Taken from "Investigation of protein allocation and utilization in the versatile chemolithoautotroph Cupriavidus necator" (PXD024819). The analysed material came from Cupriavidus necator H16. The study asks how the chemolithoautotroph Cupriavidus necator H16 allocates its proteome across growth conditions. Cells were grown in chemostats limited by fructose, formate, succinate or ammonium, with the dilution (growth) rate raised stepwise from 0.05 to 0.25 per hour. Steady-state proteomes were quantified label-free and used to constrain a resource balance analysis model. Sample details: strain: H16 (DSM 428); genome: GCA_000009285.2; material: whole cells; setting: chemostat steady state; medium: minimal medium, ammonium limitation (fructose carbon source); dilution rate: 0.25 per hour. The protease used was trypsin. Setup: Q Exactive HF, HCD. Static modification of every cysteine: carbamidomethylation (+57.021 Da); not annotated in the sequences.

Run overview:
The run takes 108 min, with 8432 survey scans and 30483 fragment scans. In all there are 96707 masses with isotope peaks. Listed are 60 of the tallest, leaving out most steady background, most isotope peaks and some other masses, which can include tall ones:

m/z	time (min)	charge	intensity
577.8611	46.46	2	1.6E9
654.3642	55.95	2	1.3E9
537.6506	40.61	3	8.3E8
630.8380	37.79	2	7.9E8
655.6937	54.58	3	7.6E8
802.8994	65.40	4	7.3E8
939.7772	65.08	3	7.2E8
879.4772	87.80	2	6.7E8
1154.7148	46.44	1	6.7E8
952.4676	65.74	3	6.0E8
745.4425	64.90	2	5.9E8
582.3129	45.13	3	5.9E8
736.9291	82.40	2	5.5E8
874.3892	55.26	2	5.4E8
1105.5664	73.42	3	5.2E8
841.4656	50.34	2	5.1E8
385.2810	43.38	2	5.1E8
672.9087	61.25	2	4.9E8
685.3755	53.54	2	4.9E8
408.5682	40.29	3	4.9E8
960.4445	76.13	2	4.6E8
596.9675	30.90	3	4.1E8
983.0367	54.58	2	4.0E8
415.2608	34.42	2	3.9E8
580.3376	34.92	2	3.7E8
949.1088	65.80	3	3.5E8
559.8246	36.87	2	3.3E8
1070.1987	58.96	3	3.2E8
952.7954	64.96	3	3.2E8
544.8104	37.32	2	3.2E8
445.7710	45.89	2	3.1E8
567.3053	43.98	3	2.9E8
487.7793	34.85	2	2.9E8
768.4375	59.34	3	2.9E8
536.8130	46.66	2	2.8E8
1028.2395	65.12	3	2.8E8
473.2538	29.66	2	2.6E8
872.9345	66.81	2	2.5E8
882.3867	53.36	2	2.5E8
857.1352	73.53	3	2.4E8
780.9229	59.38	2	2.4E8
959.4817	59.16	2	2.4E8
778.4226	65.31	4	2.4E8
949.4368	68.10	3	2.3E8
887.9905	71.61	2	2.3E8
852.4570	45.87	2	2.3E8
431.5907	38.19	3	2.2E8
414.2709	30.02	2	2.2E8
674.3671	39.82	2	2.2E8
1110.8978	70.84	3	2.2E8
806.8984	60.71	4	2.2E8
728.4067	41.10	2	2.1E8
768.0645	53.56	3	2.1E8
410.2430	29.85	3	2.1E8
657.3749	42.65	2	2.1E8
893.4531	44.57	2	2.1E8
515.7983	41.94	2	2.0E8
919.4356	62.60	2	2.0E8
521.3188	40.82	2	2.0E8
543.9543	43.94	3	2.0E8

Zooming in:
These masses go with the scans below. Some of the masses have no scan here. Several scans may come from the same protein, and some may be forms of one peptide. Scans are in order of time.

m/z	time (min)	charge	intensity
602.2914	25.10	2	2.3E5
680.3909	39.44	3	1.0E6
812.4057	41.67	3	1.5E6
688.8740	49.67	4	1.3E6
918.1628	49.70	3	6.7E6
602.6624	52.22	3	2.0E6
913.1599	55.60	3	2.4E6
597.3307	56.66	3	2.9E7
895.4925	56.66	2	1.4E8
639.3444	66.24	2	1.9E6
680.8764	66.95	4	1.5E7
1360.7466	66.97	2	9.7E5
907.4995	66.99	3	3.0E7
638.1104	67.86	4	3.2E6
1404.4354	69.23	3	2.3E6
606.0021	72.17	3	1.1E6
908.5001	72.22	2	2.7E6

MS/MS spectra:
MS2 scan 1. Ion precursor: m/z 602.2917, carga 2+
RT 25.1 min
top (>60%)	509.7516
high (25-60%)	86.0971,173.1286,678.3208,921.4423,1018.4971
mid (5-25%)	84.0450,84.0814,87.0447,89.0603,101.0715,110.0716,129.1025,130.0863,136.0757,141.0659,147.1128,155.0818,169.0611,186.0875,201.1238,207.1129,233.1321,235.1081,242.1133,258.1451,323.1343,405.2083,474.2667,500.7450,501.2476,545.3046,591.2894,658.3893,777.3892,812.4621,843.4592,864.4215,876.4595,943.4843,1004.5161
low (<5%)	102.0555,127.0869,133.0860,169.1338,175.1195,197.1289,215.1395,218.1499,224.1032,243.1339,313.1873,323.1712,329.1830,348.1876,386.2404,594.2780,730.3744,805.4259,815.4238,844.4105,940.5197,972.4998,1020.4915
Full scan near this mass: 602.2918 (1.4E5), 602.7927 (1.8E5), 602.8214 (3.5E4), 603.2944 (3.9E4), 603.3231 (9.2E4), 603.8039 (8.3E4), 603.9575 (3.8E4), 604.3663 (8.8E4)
Best hit: ANPGSVSWGGGSK
Posterior probability: 99%
Not ruled out: none found
Peak identities: 84.08 (K-NH3 immonium) | 127.09 (int PG-CO) | 129.10 (y1-H2O) | 130.09 (y1-NH3) | 147.11 (y1) | 155.08 (int PG) | 169.06 (b2-NH3) | 186.09 (b2) | 224.10 (int PGS-H2O) | 242.11 (int PGS) | 323.13 (b4-NH3) | 348.19 (y4) | 405.21 (y5) | 500.75 (y11-H2O++) | 501.25 (y11-H2O++ iso1) | 509.75 (y11++) | 591.29 (y6) | 678.32 (y7) | 777.39 (y8) | 864.42 (y9) | 921.44 (y10) | 1018.50 (y11)

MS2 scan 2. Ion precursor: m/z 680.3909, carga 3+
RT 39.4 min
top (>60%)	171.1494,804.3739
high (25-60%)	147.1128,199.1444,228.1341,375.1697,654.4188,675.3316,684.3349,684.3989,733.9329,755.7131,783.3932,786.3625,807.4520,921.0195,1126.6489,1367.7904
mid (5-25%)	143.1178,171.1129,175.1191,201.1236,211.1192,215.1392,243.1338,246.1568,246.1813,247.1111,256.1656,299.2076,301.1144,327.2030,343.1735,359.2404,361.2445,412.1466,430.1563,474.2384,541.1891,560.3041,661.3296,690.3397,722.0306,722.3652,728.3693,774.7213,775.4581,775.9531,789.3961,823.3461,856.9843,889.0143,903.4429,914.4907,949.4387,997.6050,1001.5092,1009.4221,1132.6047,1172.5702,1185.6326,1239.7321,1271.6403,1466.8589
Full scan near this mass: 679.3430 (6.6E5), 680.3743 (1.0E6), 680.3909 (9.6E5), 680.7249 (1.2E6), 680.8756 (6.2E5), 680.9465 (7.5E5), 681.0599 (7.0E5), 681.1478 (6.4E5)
Best hit: VVGAVM(ox)VGAIETNKPPVTLK
Posterior probability: 99%
Not ruled out: none found
Peak identities: 147.11 (y1) | 171.15 (a2) | 199.14 (b2) | 228.13 (int VGA) | 256.17 (b3) | 299.21 (a4) | 327.20 (b4) | 361.24 (y3) | 375.17 (int GAVM(ox)) | 654.42 (y6) | 684.40 (y13++) | 733.93 (y14++) | 807.45 (y15++) | 856.98 (y16++) | 889.01 (y18-CH4SO++) | 921.02 (y18++) | 997.61 (y9) | 1126.65 (y10) | 1239.73 (y11) | 1367.79 (y13) | 1466.86 (y14)

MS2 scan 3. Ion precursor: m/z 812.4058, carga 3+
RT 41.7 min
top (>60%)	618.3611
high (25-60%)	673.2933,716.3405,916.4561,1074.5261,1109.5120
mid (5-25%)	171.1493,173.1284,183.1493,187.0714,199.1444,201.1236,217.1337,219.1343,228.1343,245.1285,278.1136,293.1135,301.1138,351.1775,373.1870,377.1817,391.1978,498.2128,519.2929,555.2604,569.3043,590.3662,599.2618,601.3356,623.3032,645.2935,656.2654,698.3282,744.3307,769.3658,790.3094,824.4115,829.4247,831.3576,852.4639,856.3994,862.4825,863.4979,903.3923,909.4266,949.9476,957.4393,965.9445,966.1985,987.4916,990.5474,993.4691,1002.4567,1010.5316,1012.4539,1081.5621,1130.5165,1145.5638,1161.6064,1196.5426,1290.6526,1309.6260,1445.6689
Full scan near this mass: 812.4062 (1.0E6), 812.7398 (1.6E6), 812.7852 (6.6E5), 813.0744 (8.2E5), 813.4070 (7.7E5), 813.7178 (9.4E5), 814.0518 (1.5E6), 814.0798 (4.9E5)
Best hit: KINYVPFQGGGEASASIM(ox)GGHVTV
Posterior probability: 99%
Not ruled out: none found
Peak identities: 187.07 (int GE) | 201.12 (y2-H2O) | 217.13 (int PF-CO) | 219.13 (y2) | 228.13 (y4++) | 245.13 (int PF) | 278.11 (int NY) | 301.11 (int GGGE) | 351.18 (int GGHV) | 373.19 (int PFQ) | 377.18 (int NYV) | 391.20 (int INY) | 519.29 (b4) | 569.30 (y6) | 590.37 (a5) | 601.34 (b5-NH3) | 618.36 (b5) | 698.33 (y7-H2O) | 716.34 (y7) | 829.42 (y8) | 852.46 (y9-CH4SO) | 862.48 (b7) | 909.43 (y19++) | 916.46 (y9) | 987.49 (y10) | 990.55 (b8) | 1010.53 (y11-CH4SO) | 1074.53 (y11) | 1081.56 (y12-CH4SO) | 1145.56 (y12) | 1161.61 (b11) | 1290.65 (b12) | 1445.67 (y16)

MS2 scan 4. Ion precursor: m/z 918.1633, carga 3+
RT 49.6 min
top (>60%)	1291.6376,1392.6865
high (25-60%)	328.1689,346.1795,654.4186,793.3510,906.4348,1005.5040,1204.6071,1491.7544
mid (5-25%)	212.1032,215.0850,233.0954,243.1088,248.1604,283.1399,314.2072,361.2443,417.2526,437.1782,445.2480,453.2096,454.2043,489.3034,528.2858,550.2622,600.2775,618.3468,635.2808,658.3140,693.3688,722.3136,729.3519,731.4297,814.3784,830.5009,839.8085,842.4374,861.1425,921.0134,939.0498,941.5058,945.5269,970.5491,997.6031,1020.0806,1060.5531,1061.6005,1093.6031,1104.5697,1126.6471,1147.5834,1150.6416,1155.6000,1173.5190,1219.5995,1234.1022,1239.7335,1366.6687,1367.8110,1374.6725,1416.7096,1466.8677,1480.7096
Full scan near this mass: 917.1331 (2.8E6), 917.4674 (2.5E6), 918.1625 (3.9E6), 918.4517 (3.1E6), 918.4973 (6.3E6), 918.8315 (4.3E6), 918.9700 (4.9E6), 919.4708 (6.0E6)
Against scan 2, the neutral mass is about 713.32 Da heavier. Recurring here: that scan's y3, y6, y9, y10, y11, y14 and y18++.
Best hit: GNPNALM(ox)VVGAVM(ox)VGAIETNKPPVTLK
Posterior probability: 90%
Not ruled out: none found
Peak identities: 361.24 (y3) | 437.18 (b5-NH3) | 454.20 (b5) | 550.26 (b6-NH3) | 654.42 (y6) | 861.14 (y25+++) | 921.01 (y18++) | 970.55 (y19++) | 997.60 (y9) | 1020.08 (y20++) | 1061.60 (y21-CH4SO++) | 1093.60 (y21++) | 1126.65 (y10) | 1239.73 (y11) | 1466.87 (y14)
Probably co-isolated: AGNLNFDVVIASPDTM(ox)R [z=2] - 243.11 (b3) | 635.28 (y5) | 722.31 (y6) | 793.35 (y7) | 906.43 (y8) | 1005.50 (y9) | 1104.57 (y10) | 1219.60 (y11) | 1366.67 (y12) | 1480.71 (y13)

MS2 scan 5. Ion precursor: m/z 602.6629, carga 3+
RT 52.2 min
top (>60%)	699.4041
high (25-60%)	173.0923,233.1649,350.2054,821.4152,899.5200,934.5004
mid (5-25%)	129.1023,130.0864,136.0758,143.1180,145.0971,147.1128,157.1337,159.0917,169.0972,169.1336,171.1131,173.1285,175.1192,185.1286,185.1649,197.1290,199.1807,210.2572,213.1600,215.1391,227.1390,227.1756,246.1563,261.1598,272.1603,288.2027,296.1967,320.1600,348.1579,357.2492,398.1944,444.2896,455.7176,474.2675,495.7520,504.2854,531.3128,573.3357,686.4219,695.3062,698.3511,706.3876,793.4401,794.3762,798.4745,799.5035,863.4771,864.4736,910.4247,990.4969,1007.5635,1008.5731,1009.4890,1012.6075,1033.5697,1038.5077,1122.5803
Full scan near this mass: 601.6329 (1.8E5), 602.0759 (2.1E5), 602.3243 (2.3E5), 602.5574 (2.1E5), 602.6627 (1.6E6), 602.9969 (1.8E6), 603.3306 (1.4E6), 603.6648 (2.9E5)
Best hit: LFADTM(ox)VITVPASSPIK
Posterior probability: 99%
Not ruled out: none found
Peak identities: 129.10 (y1-H2O) | 130.09 (y1-NH3) | 147.11 (y1) | 233.16 (a2) | 261.16 (b2) | 348.16 (int TM(ox)V) | 350.21 (y7++) | 357.25 (y3) | 531.31 (y5) | 695.31 (b6) | 699.40 (y7) | 794.38 (b7) | 798.47 (y8) | 899.52 (y9) | 990.50 (b9-H2O) | 1012.61 (y10)

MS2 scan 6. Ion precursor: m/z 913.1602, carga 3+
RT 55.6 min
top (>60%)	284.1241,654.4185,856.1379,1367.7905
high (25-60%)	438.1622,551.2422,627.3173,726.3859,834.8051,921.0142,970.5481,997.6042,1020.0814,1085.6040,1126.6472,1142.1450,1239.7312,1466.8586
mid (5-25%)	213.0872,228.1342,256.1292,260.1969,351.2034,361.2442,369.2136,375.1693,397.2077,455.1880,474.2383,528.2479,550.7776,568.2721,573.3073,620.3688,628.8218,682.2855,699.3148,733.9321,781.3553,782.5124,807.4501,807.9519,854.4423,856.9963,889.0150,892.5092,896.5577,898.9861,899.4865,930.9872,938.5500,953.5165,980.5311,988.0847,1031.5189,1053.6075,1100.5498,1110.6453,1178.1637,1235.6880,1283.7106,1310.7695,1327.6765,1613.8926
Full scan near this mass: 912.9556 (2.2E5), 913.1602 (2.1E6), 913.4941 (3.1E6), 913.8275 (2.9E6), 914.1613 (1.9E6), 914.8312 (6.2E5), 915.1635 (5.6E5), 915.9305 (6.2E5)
Relative to scan 4, the neutral mass is about 15.01 Da lighter. Shared peaks include that scan's y6, y9, y10, y11, y14, y18++, y19++ and y20++.
Best hit: GN(deam)PNALMVVGAVM(ox)VGAIETNKPPVTLK
Posterior probability: 60%
Not ruled out: GNPN(deam)ALMVVGAVM(ox)VGAIETNKPPVTLK (25%)
Too few site-determining ions to place the modification firmly.
Peak identities (first sequence): 213.09 (int N(deam)P) | 228.13 (int VGA) | 260.20 (y2) | 361.24 (y3) | 375.17 (int GAVM(ox)) | 438.16 (b5-NH3) | 455.19 (b5) | 551.24 (b6-NH3) | 568.27 (b6) | 620.37 (y11++) | 654.42 (y6) | 682.29 (b7-NH3) | 699.31 (b7) | 733.93 (y14++) | 781.36 (b8-NH3) | 782.51 (y7) | 807.45 (y15++) | 807.95 (y15++ iso1) | 889.02 (y18-CH4SO++) | 892.51 (y17++) | 896.56 (y8) | 921.01 (y18++) | 938.55 (y19-CH4SO++) | 970.55 (y19++) | 988.08 (y20-CH4SO++) | 997.60 (y9) | 1020.08 (y20++) | 1053.61 (y21-CH4SO++) | 1085.60 (y21++) | 1126.65 (y10) | 1142.15 (y22++) | 1239.73 (y11) | 1310.77 (y12) | 1367.79 (y13) | 1466.86 (y14) | 1613.89 (y15)

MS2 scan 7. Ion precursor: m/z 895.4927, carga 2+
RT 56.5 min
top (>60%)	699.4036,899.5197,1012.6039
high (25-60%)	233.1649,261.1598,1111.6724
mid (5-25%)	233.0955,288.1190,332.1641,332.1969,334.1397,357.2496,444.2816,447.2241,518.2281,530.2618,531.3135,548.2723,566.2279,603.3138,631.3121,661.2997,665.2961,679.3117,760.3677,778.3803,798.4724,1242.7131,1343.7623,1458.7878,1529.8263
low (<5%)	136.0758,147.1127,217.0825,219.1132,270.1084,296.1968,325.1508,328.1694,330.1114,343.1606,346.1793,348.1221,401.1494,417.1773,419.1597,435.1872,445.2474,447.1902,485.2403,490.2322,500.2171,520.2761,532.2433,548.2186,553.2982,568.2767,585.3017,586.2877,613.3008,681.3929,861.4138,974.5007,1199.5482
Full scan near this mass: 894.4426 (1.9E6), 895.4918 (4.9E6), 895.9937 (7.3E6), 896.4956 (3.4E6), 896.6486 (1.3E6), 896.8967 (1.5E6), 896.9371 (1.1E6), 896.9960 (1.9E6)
Compared with scan 5, the neutral mass is about 16.00 Da lighter. Recurring here: scan 5's b2, y1, y3, y5, y7, y8, y9 and y10. Shifted by that mass: that scan's b6 to 679.31, b7 to 778.38.
Best hit: LFADTMVITVPASSPIK
Posterior probability: 99%
Not ruled out: none found
Peak identities: 147.11 (y1) | 217.08 (int DT) | 219.11 (int FA) | 233.10 (int TM) | 233.16 (a2) | 261.16 (b2) | 270.11 (int ADT-H2O) | 288.12 (int ADT) | 330.11 (int DTM-H2O) | 332.16 (int TMV) | 332.20 (b3) | 334.14 (int FAD) | 343.16 (int PASS) | 348.12 (int DTM) | 357.25 (y3) | 419.16 (int ADTM) | 435.19 (int FADT) | 444.28 (y4) | 445.25 (int TMVI) | 447.19 (int DTMV) | 447.22 (b4) | 520.28 (a5) | 530.26 (b5-H2O) | 531.31 (y5) | 548.27 (b5) | 553.30 (int PASSPI) | 661.30 (b6-H2O) | 679.31 (b6) | 681.39 (y7-H2O) | 699.40 (y7) | 760.37 (b7-H2O) | 778.38 (b7) | 798.47 (y8) | 899.52 (y9) | 974.50 (b9-H2O) | 1012.60 (y10) | 1111.67 (y11) | 1242.71 (y12) | 1343.76 (y13) | 1458.79 (y14) | 1529.83 (y15)

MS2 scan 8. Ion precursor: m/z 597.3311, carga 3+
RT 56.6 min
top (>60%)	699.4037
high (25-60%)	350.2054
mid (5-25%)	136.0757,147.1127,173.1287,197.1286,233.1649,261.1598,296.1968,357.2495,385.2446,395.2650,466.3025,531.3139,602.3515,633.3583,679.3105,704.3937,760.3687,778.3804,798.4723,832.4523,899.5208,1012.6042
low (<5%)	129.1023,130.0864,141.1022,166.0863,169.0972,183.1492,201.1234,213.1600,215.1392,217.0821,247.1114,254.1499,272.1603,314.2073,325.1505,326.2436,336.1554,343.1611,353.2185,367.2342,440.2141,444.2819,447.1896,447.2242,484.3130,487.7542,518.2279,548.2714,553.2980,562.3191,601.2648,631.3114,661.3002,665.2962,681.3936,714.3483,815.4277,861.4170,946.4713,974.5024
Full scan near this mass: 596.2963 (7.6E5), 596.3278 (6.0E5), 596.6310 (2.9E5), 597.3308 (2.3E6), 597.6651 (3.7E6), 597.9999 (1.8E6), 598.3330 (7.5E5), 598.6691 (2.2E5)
The same neutral mass as scan 7, at another charge and at about the same time. Recurring here: that scan's y1, y3, y4, y5, y7, y8, y9 and y10.
Best hit: LFADTMVITVPASSPIK
Posterior probability: 99%
Not ruled out: none found
Peak identities: 129.10 (y1-H2O) | 130.09 (y1-NH3) | 141.10 (int PA-CO) | 147.11 (y1) | 169.10 (int PA) | 173.13 (int TV-CO) | 197.13 (int VP) | 201.12 (int TV) | 213.16 (int VI) | 215.14 (int IT) | 217.08 (int DT) | 233.16 (a2) | 261.16 (b2) | 296.20 (int VIT-H2O) | 314.21 (int VIT) | 343.16 (int PASS) | 350.21 (y7++) | 357.25 (y3) | 440.21 (int PASSP) | 444.28 (y4) | 447.19 (int DTMV) | 447.22 (b4) | 531.31 (y5) | 548.27 (b5) | 553.30 (int PASSPI) | 602.35 (y6) | 661.30 (b6-H2O) | 679.31 (b6) | 681.39 (y7-H2O) | 699.40 (y7) | 760.37 (b7-H2O) | 778.38 (b7) | 798.47 (y8) | 899.52 (y9) | 974.50 (b9-H2O) | 1012.60 (y10)

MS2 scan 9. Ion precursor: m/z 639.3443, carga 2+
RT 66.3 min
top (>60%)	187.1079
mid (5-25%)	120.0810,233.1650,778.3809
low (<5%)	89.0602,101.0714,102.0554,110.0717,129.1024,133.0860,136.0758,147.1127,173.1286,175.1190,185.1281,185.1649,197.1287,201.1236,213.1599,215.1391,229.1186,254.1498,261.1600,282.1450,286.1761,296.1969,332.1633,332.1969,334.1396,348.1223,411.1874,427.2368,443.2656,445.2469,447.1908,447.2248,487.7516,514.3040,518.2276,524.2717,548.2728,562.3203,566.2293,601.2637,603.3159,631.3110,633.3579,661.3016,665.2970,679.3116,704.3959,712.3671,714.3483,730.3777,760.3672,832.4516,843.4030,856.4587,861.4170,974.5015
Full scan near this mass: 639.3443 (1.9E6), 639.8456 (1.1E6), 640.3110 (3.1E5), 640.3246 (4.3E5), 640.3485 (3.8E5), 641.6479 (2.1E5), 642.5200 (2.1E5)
Relative to scan 7, the neutral mass is about 512.30 Da lighter. The peaks in common include scan 7's b2, b3, b4, b5, b6 and b7. Moved by the same mass: scan 7's y7 to 187.11 (y2 here), y8 to 286.18 (y3 here).
Best hit: LFADTMVITVPA
Posterior probability: 99%
Not ruled out: none found
Peak identities: 120.08 (F immonium) | 173.13 (int TV-CO) | 185.16 (int VI-CO) | 187.11 (y2) | 197.13 (int VP) | 201.12 (int TV) | 213.16 (int VI) | 215.14 (int IT) | 233.17 (a2) | 261.16 (b2) | 286.18 (y3) | 332.16 (int TMV) | 332.20 (b3) | 334.14 (int FAD) | 348.12 (int DTM) | 445.25 (int TMVI) | 447.19 (int DTMV) | 447.22 (b4) | 548.27 (b5) | 661.30 (b6-H2O) | 679.31 (b6) | 760.37 (b7-H2O) | 778.38 (b7) | 974.50 (b9-H2O)

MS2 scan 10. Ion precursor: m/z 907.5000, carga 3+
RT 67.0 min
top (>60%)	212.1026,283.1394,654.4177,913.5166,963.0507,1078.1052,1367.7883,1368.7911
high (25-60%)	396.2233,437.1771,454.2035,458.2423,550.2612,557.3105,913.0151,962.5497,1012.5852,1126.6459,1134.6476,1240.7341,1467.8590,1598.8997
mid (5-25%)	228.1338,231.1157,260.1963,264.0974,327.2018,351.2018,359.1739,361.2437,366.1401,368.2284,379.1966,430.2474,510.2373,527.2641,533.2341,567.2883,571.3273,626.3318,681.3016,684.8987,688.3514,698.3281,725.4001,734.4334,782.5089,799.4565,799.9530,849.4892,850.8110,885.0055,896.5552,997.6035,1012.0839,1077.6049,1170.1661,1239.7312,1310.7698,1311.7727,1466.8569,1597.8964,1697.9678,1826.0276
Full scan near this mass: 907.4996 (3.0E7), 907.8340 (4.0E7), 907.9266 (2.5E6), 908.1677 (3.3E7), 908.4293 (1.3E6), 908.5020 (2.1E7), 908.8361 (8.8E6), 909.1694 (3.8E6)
Compared with scan 4, the neutral mass is about 31.99 Da lighter. Recurring here: that scan's b5, y3, y6, y9, y10, y11 and y14. Shifted by that mass, divided by the ion's charge: scan 4's y21++ to 1077.60.
Best hit: GNPNALMVVGAVMVGAIETNKPPVTLK
Posterior probability: 99%
Not ruled out: none found
Peak identities: 228.13 (int VGA) | 260.20 (y2) | 283.14 (int PNA) | 327.20 (int VVGA) | 359.17 (int GAVM) | 361.24 (y3) | 366.14 (b4-NH3) | 396.22 (int PNAL) | 437.18 (b5-NH3) | 454.20 (b5) | 527.26 (int PNALM) | 550.26 (b6-NH3) | 567.29 (b6) | 626.33 (int PNALMV) | 654.42 (y6) | 681.30 (b7-NH3) | 698.33 (b7) | 782.51 (y7) | 799.46 (y15++) | 799.95 (y15++ iso1) | 896.56 (y8) | 913.02 (y18++) | 962.55 (y19++) | 997.60 (y9) | 1012.08 (y20++) | 1077.60 (y21++) | 1126.65 (y10) | 1239.73 (y11) | 1240.73 (y11 iso1) | 1310.77 (y12) | 1311.77 (y12 iso1) | 1367.79 (y13) | 1368.79 (y13 iso1) | 1466.86 (y14) | 1467.86 (y14 iso1) | 1597.90 (y15) | 1598.90 (y15 iso1)

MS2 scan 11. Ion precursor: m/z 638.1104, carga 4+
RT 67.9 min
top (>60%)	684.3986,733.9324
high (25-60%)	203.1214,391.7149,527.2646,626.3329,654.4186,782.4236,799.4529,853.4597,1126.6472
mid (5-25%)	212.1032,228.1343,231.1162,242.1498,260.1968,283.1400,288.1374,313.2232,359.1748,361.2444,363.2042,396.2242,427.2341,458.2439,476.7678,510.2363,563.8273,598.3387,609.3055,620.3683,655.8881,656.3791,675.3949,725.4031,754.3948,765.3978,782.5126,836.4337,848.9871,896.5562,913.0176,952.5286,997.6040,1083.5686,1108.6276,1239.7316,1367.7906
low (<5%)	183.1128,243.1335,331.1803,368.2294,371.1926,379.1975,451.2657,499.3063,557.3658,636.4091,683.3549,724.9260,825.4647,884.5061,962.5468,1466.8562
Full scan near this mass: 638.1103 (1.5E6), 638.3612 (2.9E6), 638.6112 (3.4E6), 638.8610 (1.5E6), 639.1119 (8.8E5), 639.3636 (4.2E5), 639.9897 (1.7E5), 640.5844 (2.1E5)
Relative to scan 10, the neutral mass is about 171.07 Da lighter. Shared peaks include scan 10's y9, y10, y11, y13, y14, y15++, y18++ and y19++. Shifted by that mass: that scan's b5 to 283.14 (b3 here), b6 to 396.22 (b4 here), b7 to 527.26 (b5 here).
Best hit: PNALMVVGAVMVGAIETNKPPVTLK
Posterior probability: 99%
Not ruled out: none found
Peak identities: 203.12 (int MV-CO) | 212.10 (b2) | 228.13 (int VGA) | 231.12 (int MV) | 242.15 (int GAI) | 243.13 (int IE) | 260.20 (y2) | 283.14 (b3) | 288.14 (int MVG) | 359.17 (int GAVM) | 361.24 (y3) | 368.23 (a4) | 371.19 (int GAIE) | 379.20 (b4-NH3) | 396.22 (b4) | 499.31 (y9++) | 510.24 (b5-NH3) | 527.26 (b5) | 557.37 (y5) | 563.83 (y10++) | 598.34 (a6) | 609.31 (b6-NH3) | 620.37 (y11++) | 626.33 (b6) | 636.41 (y6-H2O) | 654.42 (y6) | 655.89 (y12++) | 675.39 (y13-H2O++) | 684.40 (y13++) | 724.93 (y14-H2O++) | 725.40 (b7) | 733.93 (y14++) | 765.40 (b8-NH3) | 782.42 (b8) | 782.51 (y7) | 799.45 (y15++) | 825.46 (a9) | 836.43 (b9-NH3) | 848.99 (y16++) | 853.46 (b9) | 884.51 (y17++) | 896.56 (y8) | 913.02 (y18++) | 952.53 (b10) | 962.55 (y19++) | 997.60 (y9) | 1083.57 (b11) | 1108.63 (y10-H2O) | 1126.65 (y10) | 1239.73 (y11) | 1367.79 (y13) | 1466.86 (y14)

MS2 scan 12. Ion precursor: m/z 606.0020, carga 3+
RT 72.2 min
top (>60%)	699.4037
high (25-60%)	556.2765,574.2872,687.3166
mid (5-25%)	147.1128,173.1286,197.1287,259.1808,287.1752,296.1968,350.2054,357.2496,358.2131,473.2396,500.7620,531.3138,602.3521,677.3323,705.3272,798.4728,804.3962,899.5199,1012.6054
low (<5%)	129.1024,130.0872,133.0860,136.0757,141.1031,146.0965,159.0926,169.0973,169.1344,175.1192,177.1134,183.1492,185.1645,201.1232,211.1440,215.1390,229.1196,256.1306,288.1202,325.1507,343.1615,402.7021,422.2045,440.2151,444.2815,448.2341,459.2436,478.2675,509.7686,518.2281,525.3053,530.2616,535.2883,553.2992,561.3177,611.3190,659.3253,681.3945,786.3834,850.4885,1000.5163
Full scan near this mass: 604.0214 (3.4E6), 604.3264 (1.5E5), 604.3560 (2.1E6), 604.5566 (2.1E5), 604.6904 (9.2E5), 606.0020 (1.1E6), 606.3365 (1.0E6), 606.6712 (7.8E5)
Compared with scan 8, the neutral mass is about 26.01 Da heavier. The peaks in common include scan 8's y4, y5, y6, y7, y7++, y8, y9 and y10. Shifted by that mass: scan 8's b2 to 287.18, b4 to 473.24, b5 to 574.29, b6 to 705.33, b7 to 804.40.
Best hit: (+26)-LFADTMVITVPASSPIK
Posterior probability: 85%
Not ruled out: none found
Peak identities: 129.10 (y1-H2O) | 130.09 (y1-NH3) | 141.10 (int PA-CO) | 147.11 (y1) | 169.10 (int PA) | 169.13 (int VP-CO) | 173.13 (int TV-CO) | 183.15 (int PI-CO) | 197.13 (int VP) | 201.12 (int TV) | 211.14 (int PI) | 215.14 (int IT) | 256.13 (int PAS) | 259.18 (a2) | 287.18 (b2) | 288.12 (int ADT) | 343.16 (int PASS) | 350.21 (y7++) | 357.25 (y3) | 358.21 (b3) | 440.22 (int PASSP) | 444.28 (y4) | 473.24 (b4) | 531.31 (y5) | 553.30 (int PASSPI) | 556.28 (b5-H2O) | 574.29 (b5) | 602.35 (y6) | 677.33 (a6) | 681.39 (y7-H2O) | 687.32 (b6-H2O) | 699.40 (y7) | 705.33 (b6) | 786.38 (b7-H2O) | 798.47 (y8) | 804.40 (b7) | 899.52 (y9) | 1000.52 (b9-H2O) | 1012.61 (y10)

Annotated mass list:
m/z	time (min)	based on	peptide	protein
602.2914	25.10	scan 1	ANPGSVSWGGGSK	Probable extra-cytoplasmic solute receptor,putative component of transport system, tripartite tricarboxylate transport (TTT) family (Q0K5E7)
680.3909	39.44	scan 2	VVGAVM(ox)VGAIETNKPPVTLK	Probable extra-cytoplasmic solute receptor,putative component of transport system, tripartite tricarboxylate transport (TTT) family (Q0K5E7)
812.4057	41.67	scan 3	KINYVPFQGGGEASASIM(ox)GGHVTV	Probable extra-cytoplasmic solute receptor,putative component of transport system, tripartite tricarboxylate transport (TTT) family (Q0K5E7)
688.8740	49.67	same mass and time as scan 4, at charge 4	GNPNALM(ox)VVGAVM(ox)VGAIETNKPPVTLK	Probable extra-cytoplasmic solute receptor,putative component of transport system, tripartite tricarboxylate transport (TTT) family (Q0K5E7)
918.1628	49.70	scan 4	GNPNALM(ox)VVGAVM(ox)VGAIETNKPPVTLK	Probable extra-cytoplasmic solute receptor,putative component of transport system, tripartite tricarboxylate transport (TTT) family (Q0K5E7)
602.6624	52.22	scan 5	LFADTM(ox)VITVPASSPIK	Probable extra-cytoplasmic solute receptor,putative component of transport system, tripartite tricarboxylate transport (TTT) family (Q0K5E7)
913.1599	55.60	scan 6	GN(deam)PNALMVVGAVM(ox)VGAIETNKPPVTLK (site uncertain)	Probable extra-cytoplasmic solute receptor,putative component of transport system, tripartite tricarboxylate transport (TTT) family (Q0K5E7)
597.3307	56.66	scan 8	LFADTMVITVPASSPIK	Probable extra-cytoplasmic solute receptor,putative component of transport system, tripartite tricarboxylate transport (TTT) family (Q0K5E7)
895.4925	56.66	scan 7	LFADTMVITVPASSPIK	Probable extra-cytoplasmic solute receptor,putative component of transport system, tripartite tricarboxylate transport (TTT) family (Q0K5E7)
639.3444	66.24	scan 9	LFADTMVITVPA	Probable extra-cytoplasmic solute receptor,putative component of transport system, tripartite tricarboxylate transport (TTT) family (Q0K5E7)
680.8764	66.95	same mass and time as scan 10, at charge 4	GNPNALMVVGAVMVGAIETNKPPVTLK	Probable extra-cytoplasmic solute receptor,putative component of transport system, tripartite tricarboxylate transport (TTT) family (Q0K5E7)
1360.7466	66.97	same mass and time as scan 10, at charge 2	GNPNALMVVGAVMVGAIETNKPPVTLK	Probable extra-cytoplasmic solute receptor,putative component of transport system, tripartite tricarboxylate transport (TTT) family (Q0K5E7)
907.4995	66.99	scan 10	GNPNALMVVGAVMVGAIETNKPPVTLK	Probable extra-cytoplasmic solute receptor,putative component of transport system, tripartite tricarboxylate transport (TTT) family (Q0K5E7)
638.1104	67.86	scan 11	PNALMVVGAVMVGAIETNKPPVTLK	Probable extra-cytoplasmic solute receptor,putative component of transport system, tripartite tricarboxylate transport (TTT) family (Q0K5E7)
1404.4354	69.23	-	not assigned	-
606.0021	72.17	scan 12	(+26)-LFADTMVITVPASSPIK	Probable extra-cytoplasmic solute receptor,putative component of transport system, tripartite tricarboxylate transport (TTT) family (Q0K5E7)
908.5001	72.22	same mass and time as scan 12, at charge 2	(+26)-LFADTMVITVPASSPIK	Probable extra-cytoplasmic solute receptor,putative component of transport system, tripartite tricarboxylate transport (TTT) family (Q0K5E7)

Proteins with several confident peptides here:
- Scans 1, 2, 3, 4, 5, 6, 7, 8, 9, 10, 11 and 12: 7 peptides of Probable extra-cytoplasmic solute receptor,putative component of transport system, tripartite tricarboxylate transport (TTT) family (H16_A3718, Q0K5E7). These scans cover residues 88-114, 122-138, 149-161 and 182-205 of its 322 residues.